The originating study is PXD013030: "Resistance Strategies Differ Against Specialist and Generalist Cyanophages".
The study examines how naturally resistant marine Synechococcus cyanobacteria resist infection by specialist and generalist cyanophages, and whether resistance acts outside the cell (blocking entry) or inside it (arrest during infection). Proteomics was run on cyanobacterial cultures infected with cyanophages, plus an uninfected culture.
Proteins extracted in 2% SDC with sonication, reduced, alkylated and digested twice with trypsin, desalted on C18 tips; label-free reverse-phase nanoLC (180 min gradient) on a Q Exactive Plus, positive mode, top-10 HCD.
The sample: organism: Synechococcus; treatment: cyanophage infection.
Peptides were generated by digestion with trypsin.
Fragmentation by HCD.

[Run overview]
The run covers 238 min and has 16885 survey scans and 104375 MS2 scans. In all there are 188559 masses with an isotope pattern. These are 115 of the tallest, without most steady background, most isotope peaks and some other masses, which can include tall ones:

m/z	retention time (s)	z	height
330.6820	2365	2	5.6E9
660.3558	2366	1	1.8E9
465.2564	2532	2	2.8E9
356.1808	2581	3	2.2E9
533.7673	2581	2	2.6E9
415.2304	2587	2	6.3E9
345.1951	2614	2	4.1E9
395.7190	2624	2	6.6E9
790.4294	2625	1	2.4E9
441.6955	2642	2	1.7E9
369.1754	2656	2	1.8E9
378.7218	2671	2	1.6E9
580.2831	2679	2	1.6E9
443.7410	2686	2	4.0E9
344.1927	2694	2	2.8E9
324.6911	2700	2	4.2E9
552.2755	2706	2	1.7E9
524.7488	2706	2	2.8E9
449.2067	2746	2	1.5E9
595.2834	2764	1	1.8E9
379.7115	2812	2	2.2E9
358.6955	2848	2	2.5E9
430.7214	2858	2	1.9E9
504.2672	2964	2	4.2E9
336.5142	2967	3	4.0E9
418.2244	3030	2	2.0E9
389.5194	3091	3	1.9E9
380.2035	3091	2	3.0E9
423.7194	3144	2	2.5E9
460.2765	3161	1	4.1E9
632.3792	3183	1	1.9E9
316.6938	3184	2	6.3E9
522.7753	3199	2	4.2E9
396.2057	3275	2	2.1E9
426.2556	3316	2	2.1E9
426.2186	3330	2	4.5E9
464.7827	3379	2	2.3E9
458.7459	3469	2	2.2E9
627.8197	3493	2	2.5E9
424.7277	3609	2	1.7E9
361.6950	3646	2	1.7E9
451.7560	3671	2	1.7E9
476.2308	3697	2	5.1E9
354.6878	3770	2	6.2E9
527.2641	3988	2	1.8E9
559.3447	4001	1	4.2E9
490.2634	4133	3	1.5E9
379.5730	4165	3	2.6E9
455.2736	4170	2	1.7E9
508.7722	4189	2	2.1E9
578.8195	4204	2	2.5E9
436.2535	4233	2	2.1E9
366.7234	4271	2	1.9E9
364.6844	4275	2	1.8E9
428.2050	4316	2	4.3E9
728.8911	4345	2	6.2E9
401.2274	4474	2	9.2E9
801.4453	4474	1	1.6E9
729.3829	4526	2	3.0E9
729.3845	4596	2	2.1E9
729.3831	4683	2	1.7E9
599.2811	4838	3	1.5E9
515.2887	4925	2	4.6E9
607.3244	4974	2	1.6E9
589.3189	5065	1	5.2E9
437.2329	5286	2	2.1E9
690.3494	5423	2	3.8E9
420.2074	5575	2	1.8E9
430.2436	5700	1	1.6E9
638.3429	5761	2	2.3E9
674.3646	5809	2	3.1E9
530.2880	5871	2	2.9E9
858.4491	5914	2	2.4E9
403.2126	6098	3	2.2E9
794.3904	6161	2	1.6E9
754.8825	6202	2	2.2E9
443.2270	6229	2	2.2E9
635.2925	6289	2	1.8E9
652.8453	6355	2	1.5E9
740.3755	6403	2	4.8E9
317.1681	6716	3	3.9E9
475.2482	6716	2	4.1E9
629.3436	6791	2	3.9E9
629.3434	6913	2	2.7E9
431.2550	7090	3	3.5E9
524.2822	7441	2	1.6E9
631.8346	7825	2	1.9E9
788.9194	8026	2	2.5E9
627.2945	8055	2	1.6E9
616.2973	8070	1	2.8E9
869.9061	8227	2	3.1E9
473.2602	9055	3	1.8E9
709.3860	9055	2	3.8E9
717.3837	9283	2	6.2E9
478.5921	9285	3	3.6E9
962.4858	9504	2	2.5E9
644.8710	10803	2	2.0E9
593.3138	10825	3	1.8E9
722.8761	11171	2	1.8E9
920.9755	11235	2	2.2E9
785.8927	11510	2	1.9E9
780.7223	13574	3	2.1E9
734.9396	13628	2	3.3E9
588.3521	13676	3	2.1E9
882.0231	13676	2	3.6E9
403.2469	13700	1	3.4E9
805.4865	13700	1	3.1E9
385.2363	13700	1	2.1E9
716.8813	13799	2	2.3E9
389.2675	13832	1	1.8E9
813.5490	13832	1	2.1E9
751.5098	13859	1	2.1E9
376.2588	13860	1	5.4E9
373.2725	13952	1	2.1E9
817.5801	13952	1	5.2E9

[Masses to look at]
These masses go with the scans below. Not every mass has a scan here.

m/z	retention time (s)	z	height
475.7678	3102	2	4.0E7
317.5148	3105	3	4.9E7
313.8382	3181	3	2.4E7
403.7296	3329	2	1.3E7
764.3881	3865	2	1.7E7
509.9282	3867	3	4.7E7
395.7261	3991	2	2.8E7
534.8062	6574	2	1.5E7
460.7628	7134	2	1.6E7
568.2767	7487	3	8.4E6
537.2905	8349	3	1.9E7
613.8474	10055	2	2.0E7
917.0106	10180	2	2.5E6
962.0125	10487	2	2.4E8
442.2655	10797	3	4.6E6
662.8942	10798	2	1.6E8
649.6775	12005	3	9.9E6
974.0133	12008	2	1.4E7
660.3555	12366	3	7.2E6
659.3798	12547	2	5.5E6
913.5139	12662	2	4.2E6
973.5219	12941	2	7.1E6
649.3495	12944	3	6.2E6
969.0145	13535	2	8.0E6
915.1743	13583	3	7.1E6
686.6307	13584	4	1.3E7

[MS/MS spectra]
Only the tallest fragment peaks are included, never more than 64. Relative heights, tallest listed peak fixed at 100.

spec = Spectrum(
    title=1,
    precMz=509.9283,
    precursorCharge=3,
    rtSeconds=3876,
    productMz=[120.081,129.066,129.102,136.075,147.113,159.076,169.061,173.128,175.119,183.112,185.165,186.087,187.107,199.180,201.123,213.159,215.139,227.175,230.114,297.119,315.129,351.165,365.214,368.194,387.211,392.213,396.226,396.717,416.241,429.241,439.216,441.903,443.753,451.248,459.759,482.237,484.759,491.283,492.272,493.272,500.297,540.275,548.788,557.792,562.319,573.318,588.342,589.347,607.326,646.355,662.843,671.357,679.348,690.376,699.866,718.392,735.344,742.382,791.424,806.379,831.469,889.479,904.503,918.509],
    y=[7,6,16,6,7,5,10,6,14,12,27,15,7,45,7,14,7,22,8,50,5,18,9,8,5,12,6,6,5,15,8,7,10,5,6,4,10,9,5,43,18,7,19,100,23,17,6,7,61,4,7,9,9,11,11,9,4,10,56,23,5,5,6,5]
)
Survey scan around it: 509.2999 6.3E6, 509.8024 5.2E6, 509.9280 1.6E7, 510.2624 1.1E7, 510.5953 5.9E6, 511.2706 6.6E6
Assigned peaks:
159.076  a2
169.061  b2-H2O
175.119  y1
186.087  int(GQ)
297.119  b3-H2O
315.129  b3
365.214  y6²⁺
429.241  y7²⁺
484.759  y8-NH3²⁺
493.272  y8²⁺
548.788  y9-H2O²⁺
557.792  y9²⁺
573.318  y5
607.326  y10²⁺
662.843  y11-NH3²⁺
671.357  y11²⁺
699.866  y12²⁺
Matches:
1. EGQVEQQRPGLMR - 0.99

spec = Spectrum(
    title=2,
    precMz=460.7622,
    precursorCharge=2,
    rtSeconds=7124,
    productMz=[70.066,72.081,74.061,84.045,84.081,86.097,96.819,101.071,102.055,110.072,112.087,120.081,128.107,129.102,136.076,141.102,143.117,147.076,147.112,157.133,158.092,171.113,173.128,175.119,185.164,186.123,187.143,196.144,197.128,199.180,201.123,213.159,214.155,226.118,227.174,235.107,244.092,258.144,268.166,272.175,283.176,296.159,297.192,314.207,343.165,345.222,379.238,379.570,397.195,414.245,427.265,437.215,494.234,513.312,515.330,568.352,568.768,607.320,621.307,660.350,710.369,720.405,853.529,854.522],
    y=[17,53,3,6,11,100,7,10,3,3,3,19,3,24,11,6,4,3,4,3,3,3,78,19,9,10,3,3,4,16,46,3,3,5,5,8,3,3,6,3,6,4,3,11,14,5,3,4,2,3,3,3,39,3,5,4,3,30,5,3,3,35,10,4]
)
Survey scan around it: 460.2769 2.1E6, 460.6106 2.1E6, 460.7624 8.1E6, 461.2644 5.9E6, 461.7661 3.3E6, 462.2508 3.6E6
Assigned peaks:
72.081  immonium V
74.061  a1
86.097  immonium L/I
112.087  immonium R-NH3
120.081  immonium F
143.117  int(IG-CO)
158.092  y1-NH3
171.113  int(IG)
173.128  a2
175.119  y1
185.164  int(VI-CO)
199.180  int(II-CO)
201.123  b2
213.159  int(VI)
227.174  int(II)
314.207  b3
437.215  y3
494.234  y4
607.320  y5
720.405  y6
Matches:
1. TVIIGFDR - 0.99

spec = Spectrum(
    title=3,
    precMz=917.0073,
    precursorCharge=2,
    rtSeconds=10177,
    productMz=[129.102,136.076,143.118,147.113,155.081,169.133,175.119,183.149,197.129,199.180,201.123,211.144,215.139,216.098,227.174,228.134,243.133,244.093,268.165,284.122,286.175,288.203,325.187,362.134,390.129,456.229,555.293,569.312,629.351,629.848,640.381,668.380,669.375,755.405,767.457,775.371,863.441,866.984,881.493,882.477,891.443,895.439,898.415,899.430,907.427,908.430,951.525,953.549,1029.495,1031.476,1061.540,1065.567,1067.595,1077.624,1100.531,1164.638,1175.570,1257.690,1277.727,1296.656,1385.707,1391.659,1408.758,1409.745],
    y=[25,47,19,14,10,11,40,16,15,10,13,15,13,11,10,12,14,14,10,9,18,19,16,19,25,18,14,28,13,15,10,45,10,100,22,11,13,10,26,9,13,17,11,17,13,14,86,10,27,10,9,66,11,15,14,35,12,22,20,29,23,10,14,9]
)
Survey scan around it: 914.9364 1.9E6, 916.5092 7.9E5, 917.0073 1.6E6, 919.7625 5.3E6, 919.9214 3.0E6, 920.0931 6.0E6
Assigned peaks:
155.081  int(PG)
169.133  a2
175.119  y1
197.129  b2
228.134  int(GGL)
325.187  int(PGGL)
456.229  int(PGGLM)
555.293  b6
569.312  int(PGGLML)
640.381  a7
668.380  b7
755.405  y7
767.457  b8
866.984  y17²⁺
881.493  b9
951.525  y9
1065.567  y10
1077.624  b11
1164.638  y11
1277.727  y12
1408.758  y13
Matches:
1. VPGGLMLVNPVPPTGEVR at M+1 - 0.99

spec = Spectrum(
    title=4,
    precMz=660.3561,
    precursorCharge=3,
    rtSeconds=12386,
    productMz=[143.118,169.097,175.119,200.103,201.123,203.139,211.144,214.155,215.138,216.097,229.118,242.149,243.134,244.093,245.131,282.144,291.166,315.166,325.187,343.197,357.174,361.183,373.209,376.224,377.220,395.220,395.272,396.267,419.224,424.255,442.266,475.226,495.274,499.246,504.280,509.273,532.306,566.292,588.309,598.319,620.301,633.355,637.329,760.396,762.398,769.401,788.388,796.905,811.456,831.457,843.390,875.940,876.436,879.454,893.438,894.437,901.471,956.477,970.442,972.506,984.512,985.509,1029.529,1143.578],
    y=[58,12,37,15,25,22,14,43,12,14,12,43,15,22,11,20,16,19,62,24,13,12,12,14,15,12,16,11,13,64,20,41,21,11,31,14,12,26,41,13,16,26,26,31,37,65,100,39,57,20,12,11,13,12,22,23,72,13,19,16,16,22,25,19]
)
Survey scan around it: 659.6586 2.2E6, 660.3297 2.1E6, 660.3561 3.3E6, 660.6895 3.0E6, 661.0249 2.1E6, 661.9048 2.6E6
Assigned peaks:
143.118  a1
175.119  y1
201.123  int(TV)
214.155  a2
215.138  int(LE-CO)
242.149  b2
243.134  int(LE)
282.144  int(PPS)
315.166  int(SLN)
325.187  b3-H2O
343.197  b3
361.183  y3
424.255  b4-H2O
442.266  b4
475.226  y4
509.273  int(PPSLN)
566.292  int(PPSLNG)
588.309  y5
760.396  y15-H2O²⁺
769.401  y15²⁺
788.388  y7
901.471  y8
972.506  y9
1029.529  y10
1143.578  y11
Matches:
1. (cam)-IATVPPSLNGALEALNADR - 0.70

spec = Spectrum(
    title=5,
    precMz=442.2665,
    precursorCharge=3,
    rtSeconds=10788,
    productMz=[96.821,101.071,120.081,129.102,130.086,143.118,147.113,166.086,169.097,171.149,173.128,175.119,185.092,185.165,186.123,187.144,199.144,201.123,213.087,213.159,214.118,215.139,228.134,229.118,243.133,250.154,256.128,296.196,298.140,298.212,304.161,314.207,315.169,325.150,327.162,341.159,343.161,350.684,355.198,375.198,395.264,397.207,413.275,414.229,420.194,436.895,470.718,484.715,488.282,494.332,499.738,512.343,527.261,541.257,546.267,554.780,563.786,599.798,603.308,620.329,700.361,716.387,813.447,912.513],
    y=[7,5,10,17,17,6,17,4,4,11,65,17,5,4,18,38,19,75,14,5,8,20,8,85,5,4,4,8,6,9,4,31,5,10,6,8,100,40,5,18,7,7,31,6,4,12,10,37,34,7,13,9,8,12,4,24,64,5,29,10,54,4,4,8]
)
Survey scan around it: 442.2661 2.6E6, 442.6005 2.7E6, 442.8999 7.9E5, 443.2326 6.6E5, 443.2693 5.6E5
Assigned peaks:
175.119  y1
187.144  a2
215.139  b2
296.196  b3-H2O
298.212  int(VVV)
304.161  y2
314.207  b3
350.684  y6²⁺
375.198  y3
395.264  b4-H2O
397.207  int(PDLA)
413.275  b4
488.282  y4
494.332  b5-H2O
512.343  b5
603.308  y5
700.361  y6
813.447  y7
912.513  y8
Matches:
1. TIVVVLPDLAER - 0.99

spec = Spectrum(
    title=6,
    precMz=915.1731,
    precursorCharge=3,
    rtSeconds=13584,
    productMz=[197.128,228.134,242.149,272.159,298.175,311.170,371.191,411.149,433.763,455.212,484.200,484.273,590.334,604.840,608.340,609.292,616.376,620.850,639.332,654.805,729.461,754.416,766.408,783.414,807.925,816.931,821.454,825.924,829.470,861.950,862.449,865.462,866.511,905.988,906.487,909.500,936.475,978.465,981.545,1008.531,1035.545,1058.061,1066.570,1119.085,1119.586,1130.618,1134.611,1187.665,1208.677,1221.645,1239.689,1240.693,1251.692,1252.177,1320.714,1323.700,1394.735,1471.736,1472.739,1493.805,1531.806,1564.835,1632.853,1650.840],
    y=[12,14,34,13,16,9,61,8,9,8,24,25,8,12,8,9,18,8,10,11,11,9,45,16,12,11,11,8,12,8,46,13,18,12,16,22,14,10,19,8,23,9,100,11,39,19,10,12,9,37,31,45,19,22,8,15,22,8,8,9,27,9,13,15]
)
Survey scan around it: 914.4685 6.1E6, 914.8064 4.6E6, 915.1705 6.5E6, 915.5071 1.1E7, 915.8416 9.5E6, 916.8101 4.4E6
Assigned peaks:
228.134  int(NL)
242.149  b2
298.175  b5-NH3²⁺
371.191  b3
433.763  y7²⁺
455.212  int(PDLE)
484.273  b4
590.334  b10²⁺
604.840  y10²⁺
616.376  y5
639.332  int(PDLEIA)
729.461  y6
816.931  b15-NH3²⁺
866.511  y7
909.500  precursor-NH3³⁺
981.545  y8
1058.061  y19-NH3²⁺
1066.570  b9
1130.618  y20²⁺
1208.677  y10
1323.700  y11
1394.735  y12
1493.805  y13
1564.835  y14
1632.853  b15-NH3
Matches:
1. IQELKPDLEIAVADNLDHLTQLVR - 0.99

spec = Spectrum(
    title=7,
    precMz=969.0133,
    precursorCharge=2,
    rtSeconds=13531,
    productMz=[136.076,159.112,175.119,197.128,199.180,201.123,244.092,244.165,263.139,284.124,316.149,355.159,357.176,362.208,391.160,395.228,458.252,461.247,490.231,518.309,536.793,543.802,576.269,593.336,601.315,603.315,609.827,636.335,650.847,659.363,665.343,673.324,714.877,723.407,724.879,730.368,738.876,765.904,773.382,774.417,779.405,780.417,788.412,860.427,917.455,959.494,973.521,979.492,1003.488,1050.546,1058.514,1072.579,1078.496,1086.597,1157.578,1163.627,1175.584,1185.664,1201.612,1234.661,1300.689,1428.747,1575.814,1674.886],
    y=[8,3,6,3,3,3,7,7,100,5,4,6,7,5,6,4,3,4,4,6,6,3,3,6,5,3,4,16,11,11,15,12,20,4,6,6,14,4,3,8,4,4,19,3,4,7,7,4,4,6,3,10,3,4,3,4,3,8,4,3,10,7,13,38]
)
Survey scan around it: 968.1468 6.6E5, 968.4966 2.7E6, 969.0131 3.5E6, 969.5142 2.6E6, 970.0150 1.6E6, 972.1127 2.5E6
Assigned peaks:
136.076  immonium Y
316.149  b3
636.335  y5
773.382  b7
959.494  precursor-H2O²⁺
979.492  y8
1050.546  y9
1163.627  y10
1234.661  y11
1300.689  b12
Matches:
1. SDLIC(cam)LALAETIPQYTK at M+1 - 0.60

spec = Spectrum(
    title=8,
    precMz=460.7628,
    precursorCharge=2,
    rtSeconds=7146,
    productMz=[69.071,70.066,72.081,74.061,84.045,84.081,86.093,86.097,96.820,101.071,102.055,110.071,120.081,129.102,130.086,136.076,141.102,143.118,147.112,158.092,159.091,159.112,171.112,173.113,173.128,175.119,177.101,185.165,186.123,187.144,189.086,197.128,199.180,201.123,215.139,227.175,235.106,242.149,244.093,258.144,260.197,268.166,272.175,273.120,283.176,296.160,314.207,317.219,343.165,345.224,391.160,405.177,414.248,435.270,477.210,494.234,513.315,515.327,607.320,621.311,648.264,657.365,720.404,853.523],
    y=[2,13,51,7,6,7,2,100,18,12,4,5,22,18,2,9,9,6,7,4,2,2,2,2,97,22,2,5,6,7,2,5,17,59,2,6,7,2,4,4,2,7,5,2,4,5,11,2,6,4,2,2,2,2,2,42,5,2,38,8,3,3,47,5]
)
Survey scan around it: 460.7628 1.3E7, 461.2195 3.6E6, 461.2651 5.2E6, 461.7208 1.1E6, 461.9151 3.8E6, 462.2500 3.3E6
Same precursor as scan 2 and at about the same time. Shared peaks include that scan's b2, b3, y1, y4, y5 and y6.
Assigned peaks:
72.081  immonium V
74.061  a1
86.097  immonium L/I
120.081  immonium F
143.118  int(IG-CO)
158.092  y1-NH3
171.112  int(IG)
173.128  a2
175.119  y1
199.180  int(II-CO)
201.123  b2
227.175  int(II)
273.120  y2-NH3
314.207  b3
477.210  y4-NH3
494.234  y4
607.320  y5
720.404  y6
Matches:
1. TVIIGFDR - 0.98

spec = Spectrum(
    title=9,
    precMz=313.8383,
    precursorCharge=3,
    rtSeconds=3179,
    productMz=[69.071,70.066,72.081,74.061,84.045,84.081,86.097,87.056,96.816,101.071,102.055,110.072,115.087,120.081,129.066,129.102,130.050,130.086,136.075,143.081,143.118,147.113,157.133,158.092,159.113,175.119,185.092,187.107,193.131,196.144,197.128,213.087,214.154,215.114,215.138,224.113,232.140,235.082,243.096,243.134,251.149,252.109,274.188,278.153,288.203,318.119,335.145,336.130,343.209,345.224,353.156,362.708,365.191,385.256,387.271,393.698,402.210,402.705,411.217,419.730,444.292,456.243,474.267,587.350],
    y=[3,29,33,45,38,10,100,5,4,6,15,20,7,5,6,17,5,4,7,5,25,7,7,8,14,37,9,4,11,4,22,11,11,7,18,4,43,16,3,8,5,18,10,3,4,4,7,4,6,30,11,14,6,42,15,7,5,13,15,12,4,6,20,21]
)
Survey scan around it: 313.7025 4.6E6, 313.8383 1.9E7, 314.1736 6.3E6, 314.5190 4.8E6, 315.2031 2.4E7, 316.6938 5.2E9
Assigned peaks:
74.061  a1
84.045  immonium E-H2O
86.097  immonium L/I
87.056  immonium N
102.055  immonium E
110.072  immonium H
158.092  y1-NH3
175.119  y1
215.114  y2-NH3
215.138  int(LE-CO)
224.113  int(NH-CO)
232.140  y2
243.134  int(LE)
251.149  int(HL)
252.109  int(NH)
335.145  b3-H2O
336.130  b3-NH3
345.224  y3
353.156  b3
362.708  y6²⁺
365.191  int(NHL)
411.217  y7-NH3²⁺
419.730  y7²⁺
474.267  y4
587.350  y5
Matches:
1. TNHLEIGR - 0.99

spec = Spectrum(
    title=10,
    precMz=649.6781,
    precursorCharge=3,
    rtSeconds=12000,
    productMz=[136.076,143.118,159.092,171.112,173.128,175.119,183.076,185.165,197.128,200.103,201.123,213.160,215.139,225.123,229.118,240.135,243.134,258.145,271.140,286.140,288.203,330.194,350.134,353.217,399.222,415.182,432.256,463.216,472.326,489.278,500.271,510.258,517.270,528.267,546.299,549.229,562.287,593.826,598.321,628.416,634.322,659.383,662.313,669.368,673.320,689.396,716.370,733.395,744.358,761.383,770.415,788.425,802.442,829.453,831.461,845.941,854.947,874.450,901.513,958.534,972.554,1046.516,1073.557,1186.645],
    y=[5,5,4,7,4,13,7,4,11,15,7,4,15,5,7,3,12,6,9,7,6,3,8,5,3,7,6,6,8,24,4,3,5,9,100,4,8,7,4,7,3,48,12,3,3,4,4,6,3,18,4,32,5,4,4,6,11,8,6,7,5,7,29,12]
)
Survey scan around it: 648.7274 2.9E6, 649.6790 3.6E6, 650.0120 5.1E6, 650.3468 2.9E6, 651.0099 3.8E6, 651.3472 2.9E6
Assigned peaks:
136.076  immonium Y
143.118  int(GL-CO)
171.112  int(GL)
173.128  int(SL-CO)
175.119  y1
183.076  b2-NH3
185.165  int(LV-CO)
200.103  b2
201.123  int(SL)
213.160  int(LV)
215.139  int(LE-CO)
225.123  int(LE-H2O)
229.118  int(DL)
240.135  int(GSL-H2O)
243.134  int(LE)
258.145  int(GSL)
271.140  b3
286.140  int(LN(deam)G)
288.203  y2
330.194  y7²⁺
350.134  int(AYD)
399.222  int(LN(deam)GL)
415.182  int(N(deam)GLE)
432.256  y4
463.216  int(AYDL)
489.278  y5
546.299  y6
549.229  b5
593.826  y12²⁺
634.322  a6
659.383  y7
662.313  b6
744.358  b7-NH3
761.383  b7
770.415  y8-H2O
788.425  y8
901.513  y9
958.534  y10
1046.516  b10
1073.557  y11
1186.645  y12
Matches:
1. AQAYDLVLN(deam)GLELGGGSLR - 0.99

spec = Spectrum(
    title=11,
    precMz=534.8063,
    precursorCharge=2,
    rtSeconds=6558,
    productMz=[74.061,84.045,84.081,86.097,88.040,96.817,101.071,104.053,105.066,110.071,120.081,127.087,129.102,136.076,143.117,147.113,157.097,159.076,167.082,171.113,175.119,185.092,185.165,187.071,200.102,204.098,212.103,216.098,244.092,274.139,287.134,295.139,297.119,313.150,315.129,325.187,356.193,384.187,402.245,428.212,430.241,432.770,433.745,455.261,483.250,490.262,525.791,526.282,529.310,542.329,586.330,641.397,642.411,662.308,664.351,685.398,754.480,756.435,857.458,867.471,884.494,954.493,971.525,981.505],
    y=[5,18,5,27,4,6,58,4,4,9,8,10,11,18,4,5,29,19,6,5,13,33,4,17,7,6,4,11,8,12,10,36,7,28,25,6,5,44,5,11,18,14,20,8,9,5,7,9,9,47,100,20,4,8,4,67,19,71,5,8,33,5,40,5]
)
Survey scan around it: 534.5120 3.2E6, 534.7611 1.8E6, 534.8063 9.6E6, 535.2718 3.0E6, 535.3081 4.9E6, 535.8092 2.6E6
Assigned peaks:
84.045  immonium Q-NH3
84.081  immonium K-NH3
86.097  immonium L/I
88.040  a1
101.071  immonium Q
129.102  y1-H2O
147.113  y1
159.076  a2
187.071  b2
287.134  a3
297.119  b3-H2O
315.129  b3
325.187  int(PNL)
428.212  b4
542.329  y5
641.397  y6
754.480  y7
Matches:
1. DAQLVPNLAK - 0.99

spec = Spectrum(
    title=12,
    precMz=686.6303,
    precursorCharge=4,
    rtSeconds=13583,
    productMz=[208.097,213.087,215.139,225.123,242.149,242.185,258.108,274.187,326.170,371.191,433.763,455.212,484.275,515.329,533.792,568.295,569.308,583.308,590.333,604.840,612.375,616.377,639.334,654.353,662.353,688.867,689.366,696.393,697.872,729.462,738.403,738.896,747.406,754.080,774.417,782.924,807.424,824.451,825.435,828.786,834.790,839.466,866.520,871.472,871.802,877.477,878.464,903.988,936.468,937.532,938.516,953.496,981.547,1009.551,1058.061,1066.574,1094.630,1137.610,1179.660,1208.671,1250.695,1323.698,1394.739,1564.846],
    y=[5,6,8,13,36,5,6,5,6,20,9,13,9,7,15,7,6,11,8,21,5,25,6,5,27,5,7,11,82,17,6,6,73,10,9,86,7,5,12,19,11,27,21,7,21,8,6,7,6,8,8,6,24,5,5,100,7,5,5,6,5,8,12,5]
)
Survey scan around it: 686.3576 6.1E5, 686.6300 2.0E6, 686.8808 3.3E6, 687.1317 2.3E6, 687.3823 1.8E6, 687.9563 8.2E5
Same neutral mass as scan 6, at another charge and at about the same time. Shared peaks include scan 6's y7, y7²⁺, y8, y10, y10²⁺, y11, y12 and y14.
Assigned peaks:
213.087  int(PD)
215.139  int(LT)
225.123  b2-NH3
242.149  b2
242.185  int(LK)
258.108  int(QE)
274.187  y2
326.170  int(PDL)
371.191  b3
433.763  y7²⁺
455.212  int(PDLE)
484.275  b4
515.329  y4
533.792  b9²⁺
568.295  int(PDLEI)
590.333  b10²⁺
604.840  y10²⁺
612.375  b5
616.377  y5
639.334  int(PDLEIA)
662.353  y11²⁺
688.867  y12-H2O²⁺
689.366  y12-H2O²⁺+i
697.872  y12²⁺
729.462  y6
738.403  y13-H2O²⁺
738.896  y13-NH3²⁺
747.406  y13²⁺
754.080  y20³⁺
774.417  y14-NH3²⁺
782.924  y14²⁺
807.424  b7-NH3
824.451  b7
825.435  b15²⁺
834.790  y22³⁺
839.466  y15²⁺
866.520  y7
877.477  y23³⁺
903.988  y16²⁺
937.532  b8
981.547  y8
1058.061  y19-NH3²⁺
1066.574  b9
1094.630  y9
1179.660  b10
1208.671  y10
1250.695  b11
1323.698  y11
1394.739  y12
1564.846  y14
Matches:
1. IQELKPDLEIAVADNLDHLTQLVR - 0.99

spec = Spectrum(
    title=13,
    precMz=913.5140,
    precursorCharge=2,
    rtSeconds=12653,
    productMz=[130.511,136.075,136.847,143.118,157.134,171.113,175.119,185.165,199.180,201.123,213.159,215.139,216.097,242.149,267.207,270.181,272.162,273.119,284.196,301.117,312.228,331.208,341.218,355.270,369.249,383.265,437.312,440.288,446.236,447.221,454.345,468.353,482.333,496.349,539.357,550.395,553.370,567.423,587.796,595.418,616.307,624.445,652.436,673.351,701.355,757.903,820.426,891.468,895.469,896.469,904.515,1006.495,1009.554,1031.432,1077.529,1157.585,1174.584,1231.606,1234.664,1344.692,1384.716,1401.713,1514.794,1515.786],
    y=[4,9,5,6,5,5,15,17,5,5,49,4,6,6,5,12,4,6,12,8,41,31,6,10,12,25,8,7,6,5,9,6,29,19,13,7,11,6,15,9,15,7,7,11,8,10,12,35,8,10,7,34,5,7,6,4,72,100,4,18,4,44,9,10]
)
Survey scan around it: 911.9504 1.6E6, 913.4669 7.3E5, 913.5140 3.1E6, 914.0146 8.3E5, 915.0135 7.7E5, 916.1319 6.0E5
Assigned peaks:
143.118  int(LG-CO)
171.113  int(LG)
175.119  y1
185.165  a2
213.159  b2
270.181  int(VLG)
284.196  int(LGL)
312.228  b3
331.208  y3
341.218  int(LGLG)
369.249  int(VVLG)
383.265  int(VLGL)
446.236  y4
482.333  b5
567.423  a6
587.796  y11²⁺
595.418  b6
616.307  y12²⁺
624.445  a7
652.436  b7
701.355  y14²⁺
757.903  y15²⁺
820.426  y7
891.468  y8
1006.495  y9
1077.529  y10
1174.584  y11
1231.606  y12
1344.692  y13
1401.713  y14
1514.794  y15
1515.786  y15+i
Matches:
1. LVVLGLGPAN(deam)AFNLDGVR - 0.99

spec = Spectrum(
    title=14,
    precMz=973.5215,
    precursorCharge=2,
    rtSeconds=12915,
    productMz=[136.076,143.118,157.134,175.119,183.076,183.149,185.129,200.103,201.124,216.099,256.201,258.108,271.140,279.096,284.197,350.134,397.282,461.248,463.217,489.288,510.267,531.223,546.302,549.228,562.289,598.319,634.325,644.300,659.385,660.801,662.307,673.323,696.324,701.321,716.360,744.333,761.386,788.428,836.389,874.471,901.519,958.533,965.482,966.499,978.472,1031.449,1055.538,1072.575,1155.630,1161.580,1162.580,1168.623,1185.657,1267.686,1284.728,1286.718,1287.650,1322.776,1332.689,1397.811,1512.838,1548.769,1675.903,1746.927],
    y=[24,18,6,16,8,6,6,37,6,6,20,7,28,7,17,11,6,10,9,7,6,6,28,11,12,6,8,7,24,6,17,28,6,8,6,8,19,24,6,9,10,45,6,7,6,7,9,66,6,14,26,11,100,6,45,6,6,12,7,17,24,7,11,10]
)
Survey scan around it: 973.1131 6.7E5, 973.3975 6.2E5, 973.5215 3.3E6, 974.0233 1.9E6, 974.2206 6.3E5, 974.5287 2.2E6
Against scan 10, this peptide measures about 0.98 Da lighter. Shared peaks include that scan's b6, b7, y1, y6, y7, y8, y9 and y10. Moved by the same mass: that scan's y11 to 1072.575, y12 to 1185.657.
Assigned peaks:
136.076  immonium Y
175.119  y1
183.076  b2-NH3
200.103  b2
201.124  int(SL)
271.140  b3
279.096  int(YD)
350.134  int(AYD)
463.217  int(AYDL)
531.223  b5-H2O
546.302  y6
549.228  b5
644.300  b6-H2O
659.385  y7
662.307  b6
761.386  b7
788.428  y8
874.471  b8
901.519  y9
958.533  y10
1055.538  y11-NH3
1072.575  y11
1168.623  y12-NH3
1185.657  y12
1267.686  y13-NH3
1284.728  y13
1287.650  b12
1397.811  y14
1512.838  y15
1675.903  y16
1746.927  y17
Matches:
1. AQAYDLVLNGLELGGGSLR - 0.99

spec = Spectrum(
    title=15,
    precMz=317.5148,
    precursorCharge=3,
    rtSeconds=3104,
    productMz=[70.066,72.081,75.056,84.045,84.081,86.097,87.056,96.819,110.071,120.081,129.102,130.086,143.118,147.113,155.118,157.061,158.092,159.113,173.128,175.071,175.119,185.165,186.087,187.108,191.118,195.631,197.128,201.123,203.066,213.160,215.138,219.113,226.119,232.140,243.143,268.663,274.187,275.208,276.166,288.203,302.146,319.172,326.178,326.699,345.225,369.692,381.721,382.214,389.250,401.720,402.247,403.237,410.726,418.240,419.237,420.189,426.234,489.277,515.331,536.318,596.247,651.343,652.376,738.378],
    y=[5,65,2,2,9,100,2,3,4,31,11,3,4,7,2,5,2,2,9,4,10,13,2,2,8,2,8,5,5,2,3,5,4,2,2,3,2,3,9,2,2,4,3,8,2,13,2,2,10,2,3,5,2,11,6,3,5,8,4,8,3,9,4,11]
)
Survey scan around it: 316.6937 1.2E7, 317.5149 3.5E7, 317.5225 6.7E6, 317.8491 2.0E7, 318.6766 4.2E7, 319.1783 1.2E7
Assigned peaks:
72.081  immonium V
84.081  immonium K-NH3
86.097  immonium L/I
87.056  immonium N
120.081  immonium F
129.102  y1-H2O
130.086  y1-NH3
147.113  y1
173.128  int(LS-CO)
175.071  int(SD-CO)
185.165  a2
201.123  int(LS)
203.066  int(SD)
213.160  b2
243.143  int(NK)
268.663  y4²⁺
275.208  y2
326.178  y5²⁺
369.692  y6²⁺
389.250  y3
426.234  y7²⁺
536.318  y4
651.343  y5
738.378  y6
Matches:
1. VLSDFNKK - 0.99

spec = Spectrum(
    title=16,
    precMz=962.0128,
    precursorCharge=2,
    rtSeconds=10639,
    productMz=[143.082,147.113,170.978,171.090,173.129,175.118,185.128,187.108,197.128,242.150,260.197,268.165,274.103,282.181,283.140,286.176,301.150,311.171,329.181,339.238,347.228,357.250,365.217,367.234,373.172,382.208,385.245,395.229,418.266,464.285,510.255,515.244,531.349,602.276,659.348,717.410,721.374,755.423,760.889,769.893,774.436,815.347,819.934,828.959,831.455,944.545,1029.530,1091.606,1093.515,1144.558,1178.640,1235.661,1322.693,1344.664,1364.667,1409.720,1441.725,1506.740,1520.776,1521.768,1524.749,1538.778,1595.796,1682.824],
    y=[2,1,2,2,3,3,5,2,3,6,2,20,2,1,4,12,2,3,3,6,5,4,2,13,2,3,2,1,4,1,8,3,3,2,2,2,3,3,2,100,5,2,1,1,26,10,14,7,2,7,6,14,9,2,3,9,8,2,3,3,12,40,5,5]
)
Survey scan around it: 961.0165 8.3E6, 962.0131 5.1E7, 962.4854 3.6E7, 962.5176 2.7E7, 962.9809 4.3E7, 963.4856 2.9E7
Assigned peaks:
175.118  y1
185.128  b2
197.128  int(VP)
242.150  int(GAL)
268.165  b3-H2O
286.176  b3
357.250  a4
367.234  b4-H2O
373.172  int(SLN(deam)G)
385.245  b4
395.229  int(TVPP)
464.285  b5-H2O
510.255  int(PPSLN(deam))
659.348  y6
760.889  y15-H2O²⁺
769.893  y15²⁺
1029.530  y10
1144.558  y11
1344.664  y13
1441.725  y14
1520.776  y15-H2O
1521.768  y15-H2O+i
1538.778  y15
Matches:
1. IATVPPSLN(deam)GALEALNADR - 0.99

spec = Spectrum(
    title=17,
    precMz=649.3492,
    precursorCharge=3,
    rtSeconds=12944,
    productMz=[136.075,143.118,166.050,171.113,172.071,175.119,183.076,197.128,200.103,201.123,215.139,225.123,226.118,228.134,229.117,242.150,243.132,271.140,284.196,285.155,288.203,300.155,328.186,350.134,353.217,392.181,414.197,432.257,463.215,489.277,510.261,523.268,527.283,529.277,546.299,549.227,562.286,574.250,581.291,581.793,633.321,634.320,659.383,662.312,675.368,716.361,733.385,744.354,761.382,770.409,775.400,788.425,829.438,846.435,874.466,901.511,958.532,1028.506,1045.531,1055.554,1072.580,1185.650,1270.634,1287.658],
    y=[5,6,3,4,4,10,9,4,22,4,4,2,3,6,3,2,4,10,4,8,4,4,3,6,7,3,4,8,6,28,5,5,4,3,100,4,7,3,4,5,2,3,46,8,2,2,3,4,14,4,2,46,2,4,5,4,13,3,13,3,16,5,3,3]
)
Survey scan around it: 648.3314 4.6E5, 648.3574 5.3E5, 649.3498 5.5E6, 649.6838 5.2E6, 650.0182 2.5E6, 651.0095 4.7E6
Same neutral mass as scan 14, in a different charge state and at about the same time. Shared peaks include that scan's y1, y6, y7, y8, y9, y10, y11 and y12.
Assigned peaks:
136.075  immonium Y
143.118  int(GL-CO)
171.113  int(GL)
172.071  int(NG)
175.119  y1
183.076  b2-NH3
200.103  b2
201.123  int(SL)
215.139  int(LE-CO)
225.123  int(LE-H2O)
228.134  int(LN)
229.117  int(DL)
243.132  int(LE)
271.140  b3
285.155  int(LNG)
288.203  y2
300.155  int(GLE)
328.186  int(DLV)
350.134  int(AYD)
392.181  int(YDL)
414.197  int(NGLE)
432.257  y4
463.215  int(AYDL)
489.277  y5
529.277  y6-NH3
546.299  y6
549.227  b5
634.320  a6
659.383  y7
662.312  b6
733.385  a7
744.354  b7-NH3
761.382  b7
770.409  y8-H2O
788.425  y8
874.466  b8
901.511  y9
958.532  y10
1028.506  b10-NH3
1045.531  b10
1055.554  y11-NH3
1072.580  y11
1185.650  y12
1270.634  b12-NH3
1287.658  b12
Matches:
1. AQAYDLVLNGLELGGGSLR - 0.99

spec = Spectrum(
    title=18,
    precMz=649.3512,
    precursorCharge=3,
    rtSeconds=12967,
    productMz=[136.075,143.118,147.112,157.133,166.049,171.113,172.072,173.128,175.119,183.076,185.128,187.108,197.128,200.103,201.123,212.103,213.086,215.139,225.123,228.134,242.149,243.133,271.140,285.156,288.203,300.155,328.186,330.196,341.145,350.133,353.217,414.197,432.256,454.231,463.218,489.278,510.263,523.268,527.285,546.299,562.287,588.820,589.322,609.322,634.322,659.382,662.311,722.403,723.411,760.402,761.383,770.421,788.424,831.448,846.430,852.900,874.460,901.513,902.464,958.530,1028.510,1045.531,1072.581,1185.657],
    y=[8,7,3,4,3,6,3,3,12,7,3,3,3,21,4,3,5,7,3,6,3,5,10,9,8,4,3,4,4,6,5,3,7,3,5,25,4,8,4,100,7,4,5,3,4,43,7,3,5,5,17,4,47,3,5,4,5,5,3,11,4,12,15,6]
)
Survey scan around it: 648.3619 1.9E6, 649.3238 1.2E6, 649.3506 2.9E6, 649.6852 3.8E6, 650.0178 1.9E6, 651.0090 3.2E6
Same neutral mass as scan 14, at another charge. Shared peaks include scan 14's y1, y6, y7, y8, y9, y10, y11 and y12.
Assigned peaks:
136.075  immonium Y
143.118  int(GL-CO)
171.113  int(GL)
172.072  int(NG)
173.128  int(SL-CO)
175.119  y1
183.076  b2-NH3
200.103  b2
201.123  int(SL)
215.139  int(LE-CO)
225.123  int(LE-H2O)
228.134  int(LN)
243.133  int(LE)
271.140  b3
285.156  int(LNG)
288.203  y2
300.155  int(GLE)
328.186  int(DLV)
330.196  y7²⁺
350.133  int(AYD)
414.197  int(NGLE)
432.256  y4
463.218  int(AYDL)
489.278  y5
546.299  y6
634.322  a6
659.382  y7
662.311  b6
761.383  b7
770.421  y8-H2O
788.424  y8
874.460  b8
901.513  y9
958.530  y10
1028.510  b10-NH3
1045.531  b10
1072.581  y11
1185.657  y12
Matches:
1. AQAYDLVLNGLELGGGSLR - 0.99

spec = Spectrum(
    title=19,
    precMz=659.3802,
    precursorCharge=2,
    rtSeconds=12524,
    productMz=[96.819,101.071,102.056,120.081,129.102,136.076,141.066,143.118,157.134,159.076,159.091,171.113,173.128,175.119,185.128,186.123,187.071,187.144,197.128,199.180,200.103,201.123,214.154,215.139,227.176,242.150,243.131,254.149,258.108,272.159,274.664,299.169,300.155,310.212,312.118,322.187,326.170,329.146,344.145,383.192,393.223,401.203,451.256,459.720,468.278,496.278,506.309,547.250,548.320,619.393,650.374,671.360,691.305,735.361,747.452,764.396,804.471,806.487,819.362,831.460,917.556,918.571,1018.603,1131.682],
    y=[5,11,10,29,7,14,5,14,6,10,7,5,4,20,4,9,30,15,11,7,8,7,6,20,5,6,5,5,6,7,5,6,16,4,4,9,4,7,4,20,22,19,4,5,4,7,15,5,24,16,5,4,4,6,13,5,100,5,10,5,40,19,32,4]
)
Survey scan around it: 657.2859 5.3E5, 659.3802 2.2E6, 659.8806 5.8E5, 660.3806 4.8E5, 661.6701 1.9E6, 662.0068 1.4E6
Assigned peaks:
101.071  immonium Q
102.056  immonium E
120.081  immonium F
143.118  int(LG-CO)
157.134  int(IA-CO)
159.076  a2
171.113  int(LG)
175.119  y1
185.128  int(IA)
187.071  b2
187.144  int(LT-CO)
197.128  int(LT-H2O)
199.180  int(LI-CO)
214.154  int(QL-CO)
215.139  int(LT)
227.176  int(LI)
242.150  int(QL)
243.131  int(EL)
272.159  a3
299.169  int(LGQ)
300.155  b3
322.187  y2
383.192  b4-H2O
393.223  y3
401.203  b4
496.278  b5-H2O
506.309  y4
619.393  y5
650.374  precursor-H2O²⁺
747.452  y6
804.471  y7
917.556  y8
1018.603  y9
1131.682  y10
Matches:
1. GELTLGQLIAFR - 0.99

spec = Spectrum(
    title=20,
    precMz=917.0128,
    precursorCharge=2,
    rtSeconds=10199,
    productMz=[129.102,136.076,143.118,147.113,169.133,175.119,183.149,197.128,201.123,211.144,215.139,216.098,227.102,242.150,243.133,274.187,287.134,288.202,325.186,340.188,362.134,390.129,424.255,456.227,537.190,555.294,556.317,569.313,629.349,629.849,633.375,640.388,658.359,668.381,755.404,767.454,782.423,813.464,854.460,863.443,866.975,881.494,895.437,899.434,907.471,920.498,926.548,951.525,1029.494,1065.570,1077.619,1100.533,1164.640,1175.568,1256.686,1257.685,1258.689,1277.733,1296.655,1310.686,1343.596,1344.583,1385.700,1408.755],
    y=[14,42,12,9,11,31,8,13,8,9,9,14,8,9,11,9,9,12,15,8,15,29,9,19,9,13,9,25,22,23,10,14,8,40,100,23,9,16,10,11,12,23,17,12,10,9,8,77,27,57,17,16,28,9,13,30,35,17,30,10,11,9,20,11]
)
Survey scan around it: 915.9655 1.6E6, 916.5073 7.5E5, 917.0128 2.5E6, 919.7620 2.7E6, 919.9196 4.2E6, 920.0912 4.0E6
Assigned peaks:
169.133  a2
175.119  y1
197.128  b2
274.187  y2
325.186  int(PGGL)
424.255  b5
456.227  int(PGGLM)
555.294  b6
569.313  int(PGGLML)
640.388  a7
658.359  y6
668.381  b7
755.404  y7
767.454  b8
854.460  y8
866.975  y17²⁺
881.494  b9
951.525  y9
1065.570  y10
1077.619  b11
1164.640  y11
1277.733  y12
1408.755  y13
Matches:
1. VPGGLMLVNPVPPTGEVR at M+1 - 0.99

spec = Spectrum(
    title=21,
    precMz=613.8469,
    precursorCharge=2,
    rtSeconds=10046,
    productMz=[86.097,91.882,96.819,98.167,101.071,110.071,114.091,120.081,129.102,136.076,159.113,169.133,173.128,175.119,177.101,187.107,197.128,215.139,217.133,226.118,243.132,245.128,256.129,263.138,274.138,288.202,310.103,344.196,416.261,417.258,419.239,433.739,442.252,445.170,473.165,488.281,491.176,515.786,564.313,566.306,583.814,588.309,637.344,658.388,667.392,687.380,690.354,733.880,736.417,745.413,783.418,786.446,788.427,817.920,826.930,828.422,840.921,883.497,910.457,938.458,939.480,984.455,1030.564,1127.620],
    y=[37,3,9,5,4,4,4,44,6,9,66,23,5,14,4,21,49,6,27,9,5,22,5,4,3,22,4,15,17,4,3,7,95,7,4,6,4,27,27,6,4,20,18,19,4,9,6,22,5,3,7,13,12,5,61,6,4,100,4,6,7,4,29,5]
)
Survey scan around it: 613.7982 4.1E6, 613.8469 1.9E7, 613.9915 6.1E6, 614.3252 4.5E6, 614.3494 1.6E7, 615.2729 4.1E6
Assigned peaks:
86.097  immonium L/I
101.071  immonium Q
120.081  immonium F
169.133  a2
175.119  y1
197.128  b2
215.139  int(EL-CO)
217.133  int(PF-CO)
226.118  int(PQ)
243.132  int(EL)
245.128  int(PF)
288.202  y2
344.196  b3
433.739  y8-NH3²⁺
442.252  y8²⁺
488.281  y4
515.786  y9²⁺
564.313  y10²⁺
658.388  y6
786.446  y7
883.497  y8
1030.564  y9
1127.620  y10
Matches:
1. VPFPQGLAELR - 0.99

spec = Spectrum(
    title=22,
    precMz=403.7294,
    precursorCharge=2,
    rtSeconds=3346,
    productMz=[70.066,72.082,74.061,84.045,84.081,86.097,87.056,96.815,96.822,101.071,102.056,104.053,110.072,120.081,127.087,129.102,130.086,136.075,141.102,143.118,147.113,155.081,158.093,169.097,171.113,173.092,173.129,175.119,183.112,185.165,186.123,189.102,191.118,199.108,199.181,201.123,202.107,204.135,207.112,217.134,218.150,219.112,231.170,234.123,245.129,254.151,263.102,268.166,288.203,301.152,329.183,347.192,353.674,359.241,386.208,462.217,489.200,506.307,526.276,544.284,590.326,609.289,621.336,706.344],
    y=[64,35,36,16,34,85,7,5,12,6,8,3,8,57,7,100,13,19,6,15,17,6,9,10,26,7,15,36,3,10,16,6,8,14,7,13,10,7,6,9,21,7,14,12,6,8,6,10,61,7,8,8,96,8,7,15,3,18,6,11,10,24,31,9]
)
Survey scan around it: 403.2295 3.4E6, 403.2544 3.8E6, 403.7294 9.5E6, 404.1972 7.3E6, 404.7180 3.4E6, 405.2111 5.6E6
Assigned peaks:
84.081  immonium K-NH3
86.097  immonium L/I
120.081  immonium F
158.093  y1-NH3
169.097  b2-NH3
175.119  y1
186.123  b2
288.203  y2
301.152  b3
359.241  y3
506.307  y4
621.336  y5
Matches:
1. GKDFALR - 0.95
Further peaks fit a co-eluting peptide: TPFDEAK/2 at m/z 404.20, with y1 147.113, b2 199.108, y2 218.150, y3 347.192, y4 462.217, y5 609.289, y6 706.344

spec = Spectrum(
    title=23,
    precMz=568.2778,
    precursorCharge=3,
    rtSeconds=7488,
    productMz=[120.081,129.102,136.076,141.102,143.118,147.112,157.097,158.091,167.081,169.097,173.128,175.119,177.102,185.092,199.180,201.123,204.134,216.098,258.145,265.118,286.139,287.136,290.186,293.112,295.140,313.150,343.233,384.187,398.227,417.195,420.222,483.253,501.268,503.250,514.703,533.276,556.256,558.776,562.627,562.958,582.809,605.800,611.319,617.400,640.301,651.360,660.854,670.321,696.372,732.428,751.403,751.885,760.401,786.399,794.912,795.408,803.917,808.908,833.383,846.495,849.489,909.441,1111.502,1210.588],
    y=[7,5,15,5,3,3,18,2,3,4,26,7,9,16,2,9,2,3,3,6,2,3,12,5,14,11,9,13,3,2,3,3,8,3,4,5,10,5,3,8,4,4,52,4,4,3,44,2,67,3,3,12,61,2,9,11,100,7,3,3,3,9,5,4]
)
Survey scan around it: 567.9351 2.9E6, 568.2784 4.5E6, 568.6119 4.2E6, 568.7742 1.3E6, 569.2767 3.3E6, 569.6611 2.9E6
Assigned peaks:
120.081  immonium F
129.102  y1-H2O
136.076  immonium Y
147.112  y1
173.128  a2
201.123  b2
605.800  y10²⁺
617.400  y5
670.321  y11²⁺
732.428  y6
1210.588  y10
Matches:
1. SLYETDDFDTALK(cam)K - 0.35

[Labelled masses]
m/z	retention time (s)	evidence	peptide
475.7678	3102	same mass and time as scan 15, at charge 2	VLSDFNKK
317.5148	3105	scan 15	VLSDFNKK
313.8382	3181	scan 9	TNHLEIGR
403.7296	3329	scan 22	GKDFALR
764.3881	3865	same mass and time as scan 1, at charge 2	EGQVEQQRPGLMR
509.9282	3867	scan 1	EGQVEQQRPGLMR
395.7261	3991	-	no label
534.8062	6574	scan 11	DAQLVPNLAK
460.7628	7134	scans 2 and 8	TVIIGFDR
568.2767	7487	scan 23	SLYETDDFDTALK(cam)K (only a guess)
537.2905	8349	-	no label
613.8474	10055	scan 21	VPFPQGLAELR
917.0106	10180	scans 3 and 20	VPGGLMLVNPVPPTGEVR at M+1
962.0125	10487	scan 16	IATVPPSLN(deam)GALEALNADR
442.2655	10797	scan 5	TIVVVLPDLAER
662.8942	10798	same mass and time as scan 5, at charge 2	TIVVVLPDLAER
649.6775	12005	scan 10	AQAYDLVLN(deam)GLELGGGSLR
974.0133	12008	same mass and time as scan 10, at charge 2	AQAYDLVLN(deam)GLELGGGSLR
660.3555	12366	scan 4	(cam)-IATVPPSLNGALEALNADR (uncertain)
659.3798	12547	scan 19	GELTLGQLIAFR
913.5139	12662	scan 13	LVVLGLGPAN(deam)AFNLDGVR
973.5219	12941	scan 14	AQAYDLVLNGLELGGGSLR
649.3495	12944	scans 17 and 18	AQAYDLVLNGLELGGGSLR
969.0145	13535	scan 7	SDLIC(cam)LALAETIPQYTK at M+1 (uncertain)
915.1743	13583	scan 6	IQELKPDLEIAVADNLDHLTQLVR
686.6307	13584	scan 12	IQELKPDLEIAVADNLDHLTQLVR